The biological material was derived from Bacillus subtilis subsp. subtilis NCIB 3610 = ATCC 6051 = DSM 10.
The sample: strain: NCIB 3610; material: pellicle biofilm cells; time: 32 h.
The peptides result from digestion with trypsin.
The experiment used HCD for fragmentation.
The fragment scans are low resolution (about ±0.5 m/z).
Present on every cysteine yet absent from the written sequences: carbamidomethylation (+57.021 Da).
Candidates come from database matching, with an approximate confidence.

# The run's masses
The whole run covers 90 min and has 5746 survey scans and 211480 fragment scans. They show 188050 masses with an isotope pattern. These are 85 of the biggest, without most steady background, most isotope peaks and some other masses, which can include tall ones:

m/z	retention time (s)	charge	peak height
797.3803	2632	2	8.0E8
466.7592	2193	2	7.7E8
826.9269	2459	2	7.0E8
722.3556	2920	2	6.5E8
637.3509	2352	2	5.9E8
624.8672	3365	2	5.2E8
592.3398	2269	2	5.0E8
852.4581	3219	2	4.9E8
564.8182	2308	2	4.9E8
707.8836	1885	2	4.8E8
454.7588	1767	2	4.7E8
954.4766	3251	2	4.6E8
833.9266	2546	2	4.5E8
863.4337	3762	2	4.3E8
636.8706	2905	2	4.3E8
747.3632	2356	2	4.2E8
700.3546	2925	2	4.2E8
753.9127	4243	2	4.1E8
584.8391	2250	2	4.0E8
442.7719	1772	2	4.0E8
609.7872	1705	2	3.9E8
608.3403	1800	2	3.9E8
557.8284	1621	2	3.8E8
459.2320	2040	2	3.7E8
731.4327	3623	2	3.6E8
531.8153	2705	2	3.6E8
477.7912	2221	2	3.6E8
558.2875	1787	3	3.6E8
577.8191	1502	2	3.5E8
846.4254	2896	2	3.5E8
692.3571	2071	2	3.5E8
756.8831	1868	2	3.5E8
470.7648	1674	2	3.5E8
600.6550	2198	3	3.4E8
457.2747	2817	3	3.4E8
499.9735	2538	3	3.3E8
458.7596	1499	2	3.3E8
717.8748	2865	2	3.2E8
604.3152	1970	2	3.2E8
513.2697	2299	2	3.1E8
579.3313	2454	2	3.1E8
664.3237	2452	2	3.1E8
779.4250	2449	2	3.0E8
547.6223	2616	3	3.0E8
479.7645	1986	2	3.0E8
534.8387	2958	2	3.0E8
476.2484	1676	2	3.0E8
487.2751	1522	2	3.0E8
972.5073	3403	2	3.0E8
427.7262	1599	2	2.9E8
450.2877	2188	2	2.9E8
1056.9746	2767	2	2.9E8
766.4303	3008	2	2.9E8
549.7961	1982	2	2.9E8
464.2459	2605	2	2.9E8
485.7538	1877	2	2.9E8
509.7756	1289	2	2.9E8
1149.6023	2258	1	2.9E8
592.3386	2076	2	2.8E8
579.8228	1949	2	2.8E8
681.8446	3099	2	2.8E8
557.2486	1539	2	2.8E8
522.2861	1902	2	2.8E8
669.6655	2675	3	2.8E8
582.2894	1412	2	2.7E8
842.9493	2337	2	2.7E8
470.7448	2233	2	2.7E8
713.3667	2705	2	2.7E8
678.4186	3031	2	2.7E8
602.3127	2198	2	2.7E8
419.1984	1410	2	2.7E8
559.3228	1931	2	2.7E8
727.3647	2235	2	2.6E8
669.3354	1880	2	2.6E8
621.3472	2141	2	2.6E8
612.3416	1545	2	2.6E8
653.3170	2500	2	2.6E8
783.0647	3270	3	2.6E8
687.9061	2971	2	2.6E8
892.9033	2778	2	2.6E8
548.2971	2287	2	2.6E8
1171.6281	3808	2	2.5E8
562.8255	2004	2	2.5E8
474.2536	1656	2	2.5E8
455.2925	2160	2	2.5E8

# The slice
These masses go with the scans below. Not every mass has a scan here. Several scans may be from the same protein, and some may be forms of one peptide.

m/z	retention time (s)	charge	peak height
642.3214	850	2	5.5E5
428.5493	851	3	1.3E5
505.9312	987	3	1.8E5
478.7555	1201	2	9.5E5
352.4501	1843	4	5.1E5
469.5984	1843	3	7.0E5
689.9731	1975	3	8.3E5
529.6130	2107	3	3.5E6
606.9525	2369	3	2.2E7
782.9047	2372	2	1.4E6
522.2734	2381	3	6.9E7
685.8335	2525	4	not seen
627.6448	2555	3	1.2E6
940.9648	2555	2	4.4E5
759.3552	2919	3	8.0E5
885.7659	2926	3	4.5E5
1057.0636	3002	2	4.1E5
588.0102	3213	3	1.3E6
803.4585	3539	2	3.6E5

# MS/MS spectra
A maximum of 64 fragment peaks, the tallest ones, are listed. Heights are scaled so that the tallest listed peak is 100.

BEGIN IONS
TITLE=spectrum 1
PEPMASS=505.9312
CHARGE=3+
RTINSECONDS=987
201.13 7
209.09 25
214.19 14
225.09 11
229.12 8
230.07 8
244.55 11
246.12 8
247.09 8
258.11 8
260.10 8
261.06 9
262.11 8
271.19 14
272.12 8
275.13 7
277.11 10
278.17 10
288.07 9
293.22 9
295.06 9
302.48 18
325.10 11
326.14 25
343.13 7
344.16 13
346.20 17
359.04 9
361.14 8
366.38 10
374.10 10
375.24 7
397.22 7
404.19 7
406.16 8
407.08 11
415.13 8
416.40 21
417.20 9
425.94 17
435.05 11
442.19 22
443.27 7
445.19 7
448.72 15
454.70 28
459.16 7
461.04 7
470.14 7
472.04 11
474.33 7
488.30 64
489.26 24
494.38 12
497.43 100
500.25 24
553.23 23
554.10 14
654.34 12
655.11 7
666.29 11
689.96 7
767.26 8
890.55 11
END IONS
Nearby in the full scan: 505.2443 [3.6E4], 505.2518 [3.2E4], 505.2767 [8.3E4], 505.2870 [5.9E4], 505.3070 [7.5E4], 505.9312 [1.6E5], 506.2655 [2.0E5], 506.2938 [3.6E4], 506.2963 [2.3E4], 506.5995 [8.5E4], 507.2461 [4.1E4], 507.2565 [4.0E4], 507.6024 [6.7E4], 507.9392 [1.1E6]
Peak labels: 288.07: y2 +IR | 416.40: y3 +Q | 553.23: y4 +H | 666.29: y5 +L | 767.26: y6 +T | 448.72: y7++ +Q | 654.34: y11++ | 689.96: y12++ +A | 209.09: b2 +HA | 425.94: b8++ | 415.13: b4-H2O | 500.25: p-H2O+++
Best candidate: HASHTSQTLHQIR (99%)
Source protein: Sporulation protein cse15 (cse15, O31700)

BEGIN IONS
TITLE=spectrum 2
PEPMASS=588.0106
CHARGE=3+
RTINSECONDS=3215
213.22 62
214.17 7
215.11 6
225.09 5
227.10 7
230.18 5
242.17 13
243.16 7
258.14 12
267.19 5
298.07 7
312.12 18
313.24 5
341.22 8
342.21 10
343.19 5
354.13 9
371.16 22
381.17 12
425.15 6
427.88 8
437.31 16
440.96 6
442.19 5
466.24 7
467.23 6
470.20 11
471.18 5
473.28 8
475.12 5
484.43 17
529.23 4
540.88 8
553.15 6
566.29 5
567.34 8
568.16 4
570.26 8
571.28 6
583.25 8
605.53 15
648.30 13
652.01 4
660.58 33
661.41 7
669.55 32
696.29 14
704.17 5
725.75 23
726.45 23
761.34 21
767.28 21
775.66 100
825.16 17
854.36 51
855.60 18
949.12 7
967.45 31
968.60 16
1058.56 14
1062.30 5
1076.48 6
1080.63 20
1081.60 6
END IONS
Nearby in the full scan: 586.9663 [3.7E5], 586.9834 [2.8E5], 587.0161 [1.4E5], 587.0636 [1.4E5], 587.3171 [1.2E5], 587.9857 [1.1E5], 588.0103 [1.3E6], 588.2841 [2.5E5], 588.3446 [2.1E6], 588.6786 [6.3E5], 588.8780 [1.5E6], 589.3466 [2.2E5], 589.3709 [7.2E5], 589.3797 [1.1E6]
Peak labels: 466.24: y3 +YKR | 567.34: y4 +T | 696.29: y5 +E | 767.28: y6 +A | 854.36: y7 +S | 427.88: y7++ | 967.45: y8 +L | 1080.63: y9 +L | 540.88: y9++ | 605.53: y10++ +E | 669.55: y11++ +Q | 725.75: y12++ +L | 775.66: y13++ +V | 825.16: y14++ +V | 312.12: b3 +IVV | 425.15: b4 +L | 213.22: b2 or b4++ | 484.43: y8++ or y12+++ | 968.60: y8 isotope | 1081.60: y9 isotope
Best candidate: IVVLQELLSAETYKR (99%)
Source protein: Sporulation protein cse15 (cse15, O31700)

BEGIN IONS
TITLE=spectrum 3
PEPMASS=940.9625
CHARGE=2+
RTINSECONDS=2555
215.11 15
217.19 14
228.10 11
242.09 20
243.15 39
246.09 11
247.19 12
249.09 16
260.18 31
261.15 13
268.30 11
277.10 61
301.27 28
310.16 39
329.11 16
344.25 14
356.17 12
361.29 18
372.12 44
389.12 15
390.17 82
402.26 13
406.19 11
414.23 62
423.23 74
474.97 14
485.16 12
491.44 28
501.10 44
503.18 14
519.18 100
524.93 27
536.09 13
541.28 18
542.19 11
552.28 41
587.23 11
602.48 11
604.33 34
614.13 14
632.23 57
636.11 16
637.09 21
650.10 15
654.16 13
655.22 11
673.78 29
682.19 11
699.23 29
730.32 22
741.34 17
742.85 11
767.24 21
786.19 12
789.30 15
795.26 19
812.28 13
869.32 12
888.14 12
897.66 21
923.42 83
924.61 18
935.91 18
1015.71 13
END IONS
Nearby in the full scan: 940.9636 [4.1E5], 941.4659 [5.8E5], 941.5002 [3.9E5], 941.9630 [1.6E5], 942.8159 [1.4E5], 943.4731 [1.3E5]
Peak labels: 260.18: y2 +LK | 423.23: y3 +Y | 897.66: y15++ | 242.09: b3 +SGP | 389.12: b4 +F | 406.19: y3-NH3 | 632.23: y5-H2O | 536.09: b5 or y4 | 869.32: b8-H2O or y14++
Best candidate: SGPFFHDVSQENLYLK (99%)
Source protein: Sporulation protein cse15 (cse15, O31700)

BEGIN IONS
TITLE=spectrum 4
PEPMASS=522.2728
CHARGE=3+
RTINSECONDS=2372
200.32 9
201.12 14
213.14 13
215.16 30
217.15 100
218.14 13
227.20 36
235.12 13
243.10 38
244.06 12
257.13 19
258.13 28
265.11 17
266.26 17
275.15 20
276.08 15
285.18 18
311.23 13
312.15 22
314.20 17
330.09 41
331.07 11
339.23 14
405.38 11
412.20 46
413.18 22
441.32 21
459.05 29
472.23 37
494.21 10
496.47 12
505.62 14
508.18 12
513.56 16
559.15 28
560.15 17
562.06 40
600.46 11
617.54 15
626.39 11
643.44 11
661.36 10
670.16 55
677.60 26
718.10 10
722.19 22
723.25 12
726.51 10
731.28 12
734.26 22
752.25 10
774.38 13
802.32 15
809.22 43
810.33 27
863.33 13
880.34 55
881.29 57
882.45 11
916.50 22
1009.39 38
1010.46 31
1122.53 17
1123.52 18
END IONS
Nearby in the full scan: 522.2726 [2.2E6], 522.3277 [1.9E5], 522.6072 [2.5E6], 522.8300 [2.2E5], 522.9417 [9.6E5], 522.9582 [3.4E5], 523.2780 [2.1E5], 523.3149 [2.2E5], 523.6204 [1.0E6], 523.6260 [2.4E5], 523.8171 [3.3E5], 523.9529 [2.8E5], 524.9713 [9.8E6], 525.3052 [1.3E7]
Peak labels: 275.15: y2 +QK | 412.20: y3 +H | 559.15: y4 +F | 722.19: y5 +Y | 809.22: y6 +S | 405.38: y6++ | 880.34: y7 +A | 1009.39: y8 +E | 505.62: y8++ | 1122.53: y9 +L | 562.06: y9++ | 626.39: y10++ +E | 670.16: y11++ +S | 726.51: y12++ +I | 227.20: b2 +LI | 314.20: b3 +S | 257.13: y2-H2O | 258.13: y2-NH3 | 723.25: y5 isotope | 810.33: y6 isotope | 1010.46: y8 isotope
Best candidate: LISELEASYFHQK (99%)
Source protein: Sporulation protein cse15 (cse15, O31700)

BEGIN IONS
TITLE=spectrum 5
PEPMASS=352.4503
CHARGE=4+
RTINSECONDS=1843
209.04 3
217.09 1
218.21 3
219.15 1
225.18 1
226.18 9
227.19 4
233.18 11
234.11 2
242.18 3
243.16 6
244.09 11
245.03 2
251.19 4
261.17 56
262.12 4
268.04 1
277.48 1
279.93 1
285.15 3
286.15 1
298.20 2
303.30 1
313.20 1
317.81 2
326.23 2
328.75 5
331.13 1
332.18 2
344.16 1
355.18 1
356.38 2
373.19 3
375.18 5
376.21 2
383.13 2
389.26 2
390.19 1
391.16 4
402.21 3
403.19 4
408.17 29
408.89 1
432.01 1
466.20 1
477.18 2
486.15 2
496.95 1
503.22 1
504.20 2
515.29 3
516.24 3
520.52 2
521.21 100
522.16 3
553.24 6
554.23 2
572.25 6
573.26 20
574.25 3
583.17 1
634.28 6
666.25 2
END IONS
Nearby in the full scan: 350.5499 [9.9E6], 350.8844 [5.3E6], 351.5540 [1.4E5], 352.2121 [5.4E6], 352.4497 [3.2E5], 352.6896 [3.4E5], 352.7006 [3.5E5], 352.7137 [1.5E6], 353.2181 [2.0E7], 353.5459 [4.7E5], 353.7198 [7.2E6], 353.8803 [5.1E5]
Peak labels: 666.25: y5 | 261.17: b2 +LF | 243.16: b2-H2O | 244.09: b2-NH3 | 233.18: a2
Best candidate: LFHETIISYKR (95%)
Source protein: Sporulation protein cse15 (cse15, O31700)

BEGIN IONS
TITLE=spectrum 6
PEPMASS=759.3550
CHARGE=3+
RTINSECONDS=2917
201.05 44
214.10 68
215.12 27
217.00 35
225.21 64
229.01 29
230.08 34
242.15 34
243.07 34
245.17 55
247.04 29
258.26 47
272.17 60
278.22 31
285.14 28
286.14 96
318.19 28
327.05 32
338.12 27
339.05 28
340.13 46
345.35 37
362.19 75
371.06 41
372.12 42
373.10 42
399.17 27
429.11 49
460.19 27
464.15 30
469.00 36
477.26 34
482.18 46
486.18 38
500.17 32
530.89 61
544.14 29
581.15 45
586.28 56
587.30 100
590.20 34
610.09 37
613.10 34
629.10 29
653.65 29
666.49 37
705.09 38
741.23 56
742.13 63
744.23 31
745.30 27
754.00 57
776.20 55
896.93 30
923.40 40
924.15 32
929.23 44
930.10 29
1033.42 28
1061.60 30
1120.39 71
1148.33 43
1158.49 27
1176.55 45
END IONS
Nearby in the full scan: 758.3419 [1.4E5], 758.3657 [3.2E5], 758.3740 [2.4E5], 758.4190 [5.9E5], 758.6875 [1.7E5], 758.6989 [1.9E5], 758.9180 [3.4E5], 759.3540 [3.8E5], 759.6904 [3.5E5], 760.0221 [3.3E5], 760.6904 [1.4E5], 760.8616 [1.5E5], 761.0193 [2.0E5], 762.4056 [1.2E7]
Peak labels: 362.19: y4 | 477.26: y5 +D | 590.20: y6 +I | 776.20: y8 +AD | 923.40: y9 +F | 530.89: y10++ +H | 610.09: y12++ +AS | 666.49: y13++ +I | 242.15: b2 +QL | 486.18: b4 +DE | 460.19: y5-NH3 | 339.05: b3-H2O | 214.10: a2
Best candidate: QLDESDAWIASHFADIDGGTK (99%)
Source protein: Sporulation protein cse15 (cse15, O31700)

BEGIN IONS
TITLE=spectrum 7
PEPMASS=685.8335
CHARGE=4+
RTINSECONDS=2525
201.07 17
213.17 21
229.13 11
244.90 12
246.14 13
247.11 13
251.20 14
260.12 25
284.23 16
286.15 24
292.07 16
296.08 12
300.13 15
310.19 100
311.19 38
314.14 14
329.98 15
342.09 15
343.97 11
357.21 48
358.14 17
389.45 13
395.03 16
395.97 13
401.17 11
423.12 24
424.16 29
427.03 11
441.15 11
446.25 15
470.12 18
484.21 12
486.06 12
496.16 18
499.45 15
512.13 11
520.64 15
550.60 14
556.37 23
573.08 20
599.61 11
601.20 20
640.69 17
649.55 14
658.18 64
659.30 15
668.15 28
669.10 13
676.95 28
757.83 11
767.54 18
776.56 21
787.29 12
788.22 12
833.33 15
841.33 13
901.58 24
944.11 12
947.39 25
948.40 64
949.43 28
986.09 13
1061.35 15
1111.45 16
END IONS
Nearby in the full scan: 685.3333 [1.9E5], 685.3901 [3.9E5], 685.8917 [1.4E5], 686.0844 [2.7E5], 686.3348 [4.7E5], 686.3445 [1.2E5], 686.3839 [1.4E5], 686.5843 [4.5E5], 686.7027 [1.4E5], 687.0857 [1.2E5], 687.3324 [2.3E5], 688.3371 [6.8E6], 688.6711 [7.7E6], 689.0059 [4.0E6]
Peak labels: nothing assigned
Best candidate: not identified

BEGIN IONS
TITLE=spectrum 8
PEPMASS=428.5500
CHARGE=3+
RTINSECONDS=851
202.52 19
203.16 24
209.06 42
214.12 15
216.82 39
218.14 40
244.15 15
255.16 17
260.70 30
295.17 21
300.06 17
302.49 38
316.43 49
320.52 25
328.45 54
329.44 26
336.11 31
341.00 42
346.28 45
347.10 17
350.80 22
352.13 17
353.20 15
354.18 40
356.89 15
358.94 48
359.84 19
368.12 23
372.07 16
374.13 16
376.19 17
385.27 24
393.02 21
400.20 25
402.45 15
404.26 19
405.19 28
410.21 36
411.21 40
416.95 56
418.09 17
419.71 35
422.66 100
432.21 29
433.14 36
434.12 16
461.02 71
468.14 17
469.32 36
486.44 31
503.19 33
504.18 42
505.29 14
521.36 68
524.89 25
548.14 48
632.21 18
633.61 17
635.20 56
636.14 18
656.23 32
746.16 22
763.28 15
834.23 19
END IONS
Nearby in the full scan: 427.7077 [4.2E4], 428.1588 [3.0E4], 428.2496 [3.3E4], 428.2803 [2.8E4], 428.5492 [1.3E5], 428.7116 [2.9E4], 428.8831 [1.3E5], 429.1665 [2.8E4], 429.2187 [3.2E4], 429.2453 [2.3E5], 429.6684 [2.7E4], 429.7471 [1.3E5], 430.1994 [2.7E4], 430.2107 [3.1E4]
Peak labels: 218.14: y2 +AK | 346.28: y3 +Q | 461.02: y4 +D | 548.14: y5 +S | 635.20: y6 +S | 763.28: y7 +Q | 834.23: y8 +A | 486.44: y9++ +H | 521.36: b5 | 295.17: b3-H2O | 432.21: b4-H2O | 524.89: b10-H2O++ | 214.12: a2 | 422.66: p-H2O+++ | 636.14: y6 isotope
Best candidate: QLAHAQSSDQAK (99%)
Source protein: Sporulation protein cse15 (cse15, O31700)

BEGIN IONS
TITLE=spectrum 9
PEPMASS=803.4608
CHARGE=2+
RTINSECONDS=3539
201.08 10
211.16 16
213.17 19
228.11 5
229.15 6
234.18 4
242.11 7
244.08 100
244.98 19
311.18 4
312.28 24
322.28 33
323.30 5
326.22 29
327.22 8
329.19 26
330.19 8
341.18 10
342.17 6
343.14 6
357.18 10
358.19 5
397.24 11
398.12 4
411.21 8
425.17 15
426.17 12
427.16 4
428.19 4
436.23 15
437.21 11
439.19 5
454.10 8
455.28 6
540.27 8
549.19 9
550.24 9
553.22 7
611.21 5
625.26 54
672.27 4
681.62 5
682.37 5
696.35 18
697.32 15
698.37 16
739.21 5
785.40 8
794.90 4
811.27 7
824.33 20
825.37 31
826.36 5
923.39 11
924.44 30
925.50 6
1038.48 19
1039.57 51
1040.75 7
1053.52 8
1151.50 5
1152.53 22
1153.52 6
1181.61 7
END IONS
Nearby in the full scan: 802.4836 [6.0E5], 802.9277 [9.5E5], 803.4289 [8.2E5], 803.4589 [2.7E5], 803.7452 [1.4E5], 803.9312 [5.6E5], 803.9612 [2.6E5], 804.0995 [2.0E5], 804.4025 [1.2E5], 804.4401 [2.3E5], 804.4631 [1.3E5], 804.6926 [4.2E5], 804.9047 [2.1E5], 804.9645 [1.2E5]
Against scan 2, the neutral mass is about 156.10 Da lighter. The peaks in common include that scan's b3 and b4. Shifted by that mass: scan 2's y4 to 411.21 (y3 here), y5 to 540.27 (y4 here), y6 to 611.21 (y5 here), y7 to 698.37 (y6 here), y9 to 924.44 (y8 here).
Peak labels: 411.21: y3 +TYK | 540.27: y4 +E | 611.21: y5 +A | 698.37: y6 +S | 924.44: y8 +LL | 1053.52: y9 +E | 1181.61: y10 +Q | 213.17: b2 +IV | 312.28: b3 +V | 425.17: b4 +L | 682.37: b6 +QE | 397.24: a4 or y7-H2O++ | 925.50: y8 isotope
Best candidate: IVVLQELLSAETYK (99%)
Source protein: Sporulation protein cse15 (cse15, O31700)

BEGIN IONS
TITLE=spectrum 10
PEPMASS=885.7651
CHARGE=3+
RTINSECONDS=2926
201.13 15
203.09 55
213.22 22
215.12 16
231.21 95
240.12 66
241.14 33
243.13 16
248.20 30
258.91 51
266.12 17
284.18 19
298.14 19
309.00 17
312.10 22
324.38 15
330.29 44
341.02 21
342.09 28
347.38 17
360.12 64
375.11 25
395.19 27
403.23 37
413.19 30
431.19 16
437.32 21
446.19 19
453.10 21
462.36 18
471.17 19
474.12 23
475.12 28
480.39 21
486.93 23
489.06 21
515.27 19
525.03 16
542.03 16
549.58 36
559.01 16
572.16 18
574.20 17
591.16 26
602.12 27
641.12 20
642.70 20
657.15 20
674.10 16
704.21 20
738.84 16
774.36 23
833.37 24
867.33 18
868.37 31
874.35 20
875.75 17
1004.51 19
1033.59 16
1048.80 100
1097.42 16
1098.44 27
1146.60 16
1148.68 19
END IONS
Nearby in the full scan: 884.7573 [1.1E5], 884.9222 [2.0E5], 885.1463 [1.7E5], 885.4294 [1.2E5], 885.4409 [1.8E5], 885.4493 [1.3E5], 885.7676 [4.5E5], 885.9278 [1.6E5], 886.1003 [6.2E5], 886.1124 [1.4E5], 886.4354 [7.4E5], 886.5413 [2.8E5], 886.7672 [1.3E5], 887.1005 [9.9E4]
Peak labels: 248.20: y2 +TK | 347.38: y3 +V | 462.36: y4 +D | 591.16: y5 +E | 704.21: y6 +L | 1146.60: y10 | 1048.80: y19++ | 1148.68: y21++ +EA | 231.21: b2 +TE | 360.12: b3 +E | 489.06: b4 +E | 657.15: b6 +AP | 1097.42: b20++ | 342.09: b3-H2O | 471.17: b4-H2O | 203.09: a2
Best candidate: TEEEAPAAYAQPNHVETILEDVTK (99%)
Source protein: Sporulation protein cse15 (cse15, O31700)

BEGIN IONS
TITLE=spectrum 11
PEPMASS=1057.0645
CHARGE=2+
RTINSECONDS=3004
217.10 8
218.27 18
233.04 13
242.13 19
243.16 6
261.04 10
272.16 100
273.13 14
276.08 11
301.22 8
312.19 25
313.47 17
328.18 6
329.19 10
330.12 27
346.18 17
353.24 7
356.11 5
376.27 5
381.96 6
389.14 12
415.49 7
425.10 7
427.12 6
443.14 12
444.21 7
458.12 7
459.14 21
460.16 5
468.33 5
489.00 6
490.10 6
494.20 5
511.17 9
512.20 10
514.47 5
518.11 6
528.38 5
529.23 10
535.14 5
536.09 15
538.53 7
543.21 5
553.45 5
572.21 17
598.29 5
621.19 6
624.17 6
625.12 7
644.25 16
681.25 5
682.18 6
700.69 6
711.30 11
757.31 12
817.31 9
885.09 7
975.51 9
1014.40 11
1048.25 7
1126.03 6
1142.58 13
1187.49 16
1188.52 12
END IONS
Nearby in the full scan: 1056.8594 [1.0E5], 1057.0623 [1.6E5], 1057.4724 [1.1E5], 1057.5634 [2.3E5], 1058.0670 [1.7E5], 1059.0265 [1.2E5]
Peak labels: 218.27: y2 +AK | 346.18: y3 +Q | 459.14: y4 +L | 572.21: y5 +L | 757.31: y7 +NA | 1014.40: y9 +EQ | 1142.58: y10 +Q | 330.12: b3 +ISE | 443.14: b4 +L | 328.18: y3-H2O | 329.19: y3-NH3 | 312.19: b3-H2O | 425.10: b4-H2O | 624.17: b6-H2O | 625.12: b6-NH3 | 711.30: b7-H2O | 543.21: a5 | 460.16: y4 isotope
Best candidate: ISELQASIEQEQNALLQAK (99%)
Source protein: Sporulation protein cse15 (cse15, O31700)

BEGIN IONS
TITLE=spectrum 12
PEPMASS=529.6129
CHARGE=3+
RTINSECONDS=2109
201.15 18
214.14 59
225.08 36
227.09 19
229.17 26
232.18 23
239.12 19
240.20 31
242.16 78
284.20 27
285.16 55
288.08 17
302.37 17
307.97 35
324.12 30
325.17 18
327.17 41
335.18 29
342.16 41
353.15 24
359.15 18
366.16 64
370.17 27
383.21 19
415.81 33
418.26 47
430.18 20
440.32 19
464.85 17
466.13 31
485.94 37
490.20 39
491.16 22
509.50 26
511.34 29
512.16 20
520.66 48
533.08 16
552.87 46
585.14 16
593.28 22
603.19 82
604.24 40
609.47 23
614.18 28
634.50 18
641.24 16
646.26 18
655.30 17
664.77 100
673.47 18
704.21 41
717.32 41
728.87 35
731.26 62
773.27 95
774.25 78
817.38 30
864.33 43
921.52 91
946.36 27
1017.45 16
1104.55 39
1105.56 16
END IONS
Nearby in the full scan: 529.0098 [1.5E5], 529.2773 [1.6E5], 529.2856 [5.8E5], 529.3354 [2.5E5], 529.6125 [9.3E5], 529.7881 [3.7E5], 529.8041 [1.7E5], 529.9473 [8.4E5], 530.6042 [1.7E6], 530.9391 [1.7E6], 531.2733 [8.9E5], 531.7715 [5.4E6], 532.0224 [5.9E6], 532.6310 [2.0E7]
Peak labels: 335.18: y3 +STK | 466.13: y4 +M | 603.19: y5 +H | 302.37: y5++ | 704.21: y6 +T | 817.38: y7 +L | 946.36: y8 +E | 1017.45: y9 +A | 509.50: y9++ | 1104.55: y10 +S | 552.87: y10++ | 609.47: y11++ +L | 673.47: y12++ +Q | 242.16: b2 +LQ | 370.17: b3 +Q | 641.24: b6 +LSA | 464.85: y8-H2O++ | 214.14: a2 | 342.16: a3 | 353.15: b3-NH3 or y6++ | 604.24: y5 isotope | 1105.56: y10 isotope
Best candidate: LQQLSAELTHMSTK (99%)
Source protein: Sporulation protein cse15 (cse15, O31700)

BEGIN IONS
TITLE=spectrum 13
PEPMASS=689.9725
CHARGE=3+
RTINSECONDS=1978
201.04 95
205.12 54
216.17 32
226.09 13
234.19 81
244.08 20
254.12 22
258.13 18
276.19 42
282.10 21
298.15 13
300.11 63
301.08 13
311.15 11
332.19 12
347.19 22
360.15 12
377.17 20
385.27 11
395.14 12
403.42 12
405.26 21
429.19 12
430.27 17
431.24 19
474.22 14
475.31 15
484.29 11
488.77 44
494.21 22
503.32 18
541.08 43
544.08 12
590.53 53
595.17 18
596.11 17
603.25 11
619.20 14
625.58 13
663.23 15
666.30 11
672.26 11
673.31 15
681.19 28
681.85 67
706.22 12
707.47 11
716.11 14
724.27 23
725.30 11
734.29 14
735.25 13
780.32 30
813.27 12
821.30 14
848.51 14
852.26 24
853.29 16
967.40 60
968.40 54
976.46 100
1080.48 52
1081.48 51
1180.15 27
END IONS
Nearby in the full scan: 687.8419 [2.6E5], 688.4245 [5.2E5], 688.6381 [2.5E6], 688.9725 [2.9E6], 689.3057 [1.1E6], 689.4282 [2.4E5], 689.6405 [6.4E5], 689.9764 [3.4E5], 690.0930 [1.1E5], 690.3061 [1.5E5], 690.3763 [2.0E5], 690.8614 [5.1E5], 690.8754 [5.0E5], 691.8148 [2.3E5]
Peak labels: nothing assigned
Best candidate: unassigned

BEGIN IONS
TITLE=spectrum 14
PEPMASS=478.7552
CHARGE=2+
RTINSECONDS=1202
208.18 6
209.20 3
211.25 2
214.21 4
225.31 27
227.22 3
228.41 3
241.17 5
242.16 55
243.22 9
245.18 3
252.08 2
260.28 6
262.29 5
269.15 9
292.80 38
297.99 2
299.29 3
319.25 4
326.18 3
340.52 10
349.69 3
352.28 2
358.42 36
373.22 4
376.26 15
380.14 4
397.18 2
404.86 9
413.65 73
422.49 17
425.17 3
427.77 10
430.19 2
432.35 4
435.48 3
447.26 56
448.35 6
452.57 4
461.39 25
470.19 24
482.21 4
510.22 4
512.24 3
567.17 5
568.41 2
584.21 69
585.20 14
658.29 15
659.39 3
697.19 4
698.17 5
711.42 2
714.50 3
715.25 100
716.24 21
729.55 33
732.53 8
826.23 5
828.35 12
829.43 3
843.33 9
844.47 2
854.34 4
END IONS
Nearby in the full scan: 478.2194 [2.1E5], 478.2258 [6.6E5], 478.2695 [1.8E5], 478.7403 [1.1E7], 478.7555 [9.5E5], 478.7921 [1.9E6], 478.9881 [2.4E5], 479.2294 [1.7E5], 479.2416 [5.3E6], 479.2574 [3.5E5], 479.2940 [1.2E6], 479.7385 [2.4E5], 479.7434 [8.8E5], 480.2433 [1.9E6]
Peak labels: nothing assigned
Best candidate: not identified

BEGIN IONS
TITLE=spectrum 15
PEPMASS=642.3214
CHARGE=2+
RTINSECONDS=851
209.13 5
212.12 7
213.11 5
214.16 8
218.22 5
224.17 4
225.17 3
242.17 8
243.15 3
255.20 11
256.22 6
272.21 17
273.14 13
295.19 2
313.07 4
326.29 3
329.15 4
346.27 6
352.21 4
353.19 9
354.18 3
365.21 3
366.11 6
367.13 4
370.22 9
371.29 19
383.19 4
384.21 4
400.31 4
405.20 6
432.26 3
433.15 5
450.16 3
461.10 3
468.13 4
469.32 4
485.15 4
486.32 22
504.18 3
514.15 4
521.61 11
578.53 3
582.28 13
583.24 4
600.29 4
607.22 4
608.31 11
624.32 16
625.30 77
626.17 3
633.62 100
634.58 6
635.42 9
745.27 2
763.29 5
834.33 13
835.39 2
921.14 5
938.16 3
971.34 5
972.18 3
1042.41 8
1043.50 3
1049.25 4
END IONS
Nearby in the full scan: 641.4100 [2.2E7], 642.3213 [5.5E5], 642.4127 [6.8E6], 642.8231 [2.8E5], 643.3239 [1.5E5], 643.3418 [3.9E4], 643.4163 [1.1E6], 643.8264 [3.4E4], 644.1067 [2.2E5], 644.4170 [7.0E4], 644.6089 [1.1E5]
The same neutral mass as scan 8, at another charge and at about the same time. Recurring here: scan 8's y2, y3, y6, y7, y8 and y9++.
Peak labels: 218.22: y2 +AK | 346.27: y3 +Q | 635.42: y6 +SSD | 763.29: y7 +Q | 834.33: y8 +A | 971.34: y9 +H | 486.32: y9++ | 1042.41: y10 +A | 242.17: b2 +QL | 313.07: b3 +A | 450.16: b4 +H | 329.15: y3-NH3 | 745.27: y7-H2O | 224.17: b2-H2O | 295.19: b3-H2O | 432.26: b4-H2O | 433.15: b4-NH3 | 504.18: b5-NH3 | 214.16: a2 | 521.61: y10++ or b5 | 633.62: p-H2O++ | 835.39: y8 isotope | 972.18: y9 isotope | 1043.50: y10 isotope
Best candidate: QLAHAQSSDQAK (99%)
Source protein: Sporulation protein cse15 (cse15, O31700)

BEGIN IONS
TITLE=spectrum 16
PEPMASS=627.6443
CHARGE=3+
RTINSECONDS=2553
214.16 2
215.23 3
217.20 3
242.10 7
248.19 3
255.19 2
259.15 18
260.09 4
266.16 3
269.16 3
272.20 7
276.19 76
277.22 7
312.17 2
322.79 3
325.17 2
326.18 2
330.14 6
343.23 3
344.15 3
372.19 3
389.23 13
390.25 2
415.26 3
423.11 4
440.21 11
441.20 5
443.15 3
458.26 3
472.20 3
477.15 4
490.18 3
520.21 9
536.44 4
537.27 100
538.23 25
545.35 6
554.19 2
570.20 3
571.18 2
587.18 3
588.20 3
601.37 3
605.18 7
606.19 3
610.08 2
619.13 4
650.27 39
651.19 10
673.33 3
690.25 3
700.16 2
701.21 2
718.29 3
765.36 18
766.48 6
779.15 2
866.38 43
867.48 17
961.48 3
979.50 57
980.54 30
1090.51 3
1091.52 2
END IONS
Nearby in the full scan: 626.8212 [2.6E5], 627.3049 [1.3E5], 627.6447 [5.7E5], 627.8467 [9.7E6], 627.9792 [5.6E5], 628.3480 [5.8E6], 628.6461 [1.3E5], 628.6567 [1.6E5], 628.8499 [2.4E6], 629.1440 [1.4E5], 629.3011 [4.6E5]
Peak labels: 423.11: y3 +YLK | 650.27: y5 +NL | 389.23: b4 | 214.16: a3 | 651.19: y5 isotope
Best candidate: SGPFFHDVSQENLYLK (98%)
Source protein: Sporulation protein cse15 (cse15, O31700)

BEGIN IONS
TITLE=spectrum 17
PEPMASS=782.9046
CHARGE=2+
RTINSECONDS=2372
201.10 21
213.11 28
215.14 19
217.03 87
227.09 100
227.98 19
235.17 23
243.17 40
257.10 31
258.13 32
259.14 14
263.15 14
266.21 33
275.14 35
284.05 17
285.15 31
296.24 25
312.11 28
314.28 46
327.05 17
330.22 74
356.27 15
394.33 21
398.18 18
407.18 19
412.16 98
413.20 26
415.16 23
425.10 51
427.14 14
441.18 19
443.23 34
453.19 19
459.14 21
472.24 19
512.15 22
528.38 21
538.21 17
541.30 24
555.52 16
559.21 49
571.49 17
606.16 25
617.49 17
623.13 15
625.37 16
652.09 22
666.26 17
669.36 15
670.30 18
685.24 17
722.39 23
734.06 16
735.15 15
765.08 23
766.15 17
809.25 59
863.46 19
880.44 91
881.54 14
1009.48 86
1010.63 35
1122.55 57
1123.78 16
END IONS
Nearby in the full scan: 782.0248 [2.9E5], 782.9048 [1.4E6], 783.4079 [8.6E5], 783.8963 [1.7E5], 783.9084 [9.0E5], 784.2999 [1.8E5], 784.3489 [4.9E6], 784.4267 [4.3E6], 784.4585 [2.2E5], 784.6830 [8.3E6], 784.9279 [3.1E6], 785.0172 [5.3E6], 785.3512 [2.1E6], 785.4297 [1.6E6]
Same neutral mass as scan 4, in a different charge state and at about the same time. Recurring here: that scan's y2, y3, y4, y5, y6, y7, y8 and y9.
Peak labels: 275.14: y2 +QK | 412.16: y3 +H | 559.21: y4 +F | 722.39: y5 +Y | 809.25: y6 +S | 880.44: y7 +A | 1009.48: y8 +E | 1122.55: y9 +L | 227.09: b2 +LI | 314.28: b3 +S | 443.23: b4 +E | 685.24: b6 +LE | 257.10: y2-H2O | 258.13: y2-NH3 | 541.30: y4-H2O | 296.24: b3-H2O | 538.21: b5-H2O | 415.16: a4 | 528.38: a5 | 413.20: y3 isotope | 881.54: y7 isotope | 1010.63: y8 isotope
Best candidate: LISELEASYFHQK (99%)
Source protein: Sporulation protein cse15 (cse15, O31700)

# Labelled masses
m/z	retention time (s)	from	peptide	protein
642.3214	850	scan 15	QLAHAQSSDQAK	cse15
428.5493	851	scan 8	QLAHAQSSDQAK	cse15
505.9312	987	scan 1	HASHTSQTLHQIR	cse15
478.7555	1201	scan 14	not assigned	-
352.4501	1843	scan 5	LFHETIISYKR	cse15
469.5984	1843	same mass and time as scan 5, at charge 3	LFHETIISYKR	cse15
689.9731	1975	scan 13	not assigned	-
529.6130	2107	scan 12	LQQLSAELTHMSTK	cse15
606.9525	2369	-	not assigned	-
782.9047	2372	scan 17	LISELEASYFHQK	cse15
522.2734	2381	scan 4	LISELEASYFHQK	cse15
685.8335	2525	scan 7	not assigned	-
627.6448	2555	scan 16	SGPFFHDVSQENLYLK	cse15
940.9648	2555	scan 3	SGPFFHDVSQENLYLK	cse15
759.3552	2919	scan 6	QLDESDAWIASHFADIDGGTK	cse15
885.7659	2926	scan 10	TEEEAPAAYAQPNHVETILEDVTK	cse15
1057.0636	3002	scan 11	ISELQASIEQEQNALLQAK	cse15
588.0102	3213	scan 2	IVVLQELLSAETYKR	cse15
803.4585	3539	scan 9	IVVLQELLSAETYK	cse15

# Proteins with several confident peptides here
- Scans 1, 2, 3, 4, 5, 6, 8, 9, 10, 11, 12, 15, 16 and 17: 11 peptides of Sporulation protein cse15 (cse15, O31700). These scans cover residues 4-19, 28-40, 55-68, 71-83, 90-104, 132-150, 205-236, 241-264 and 272-283 of its 321 residues.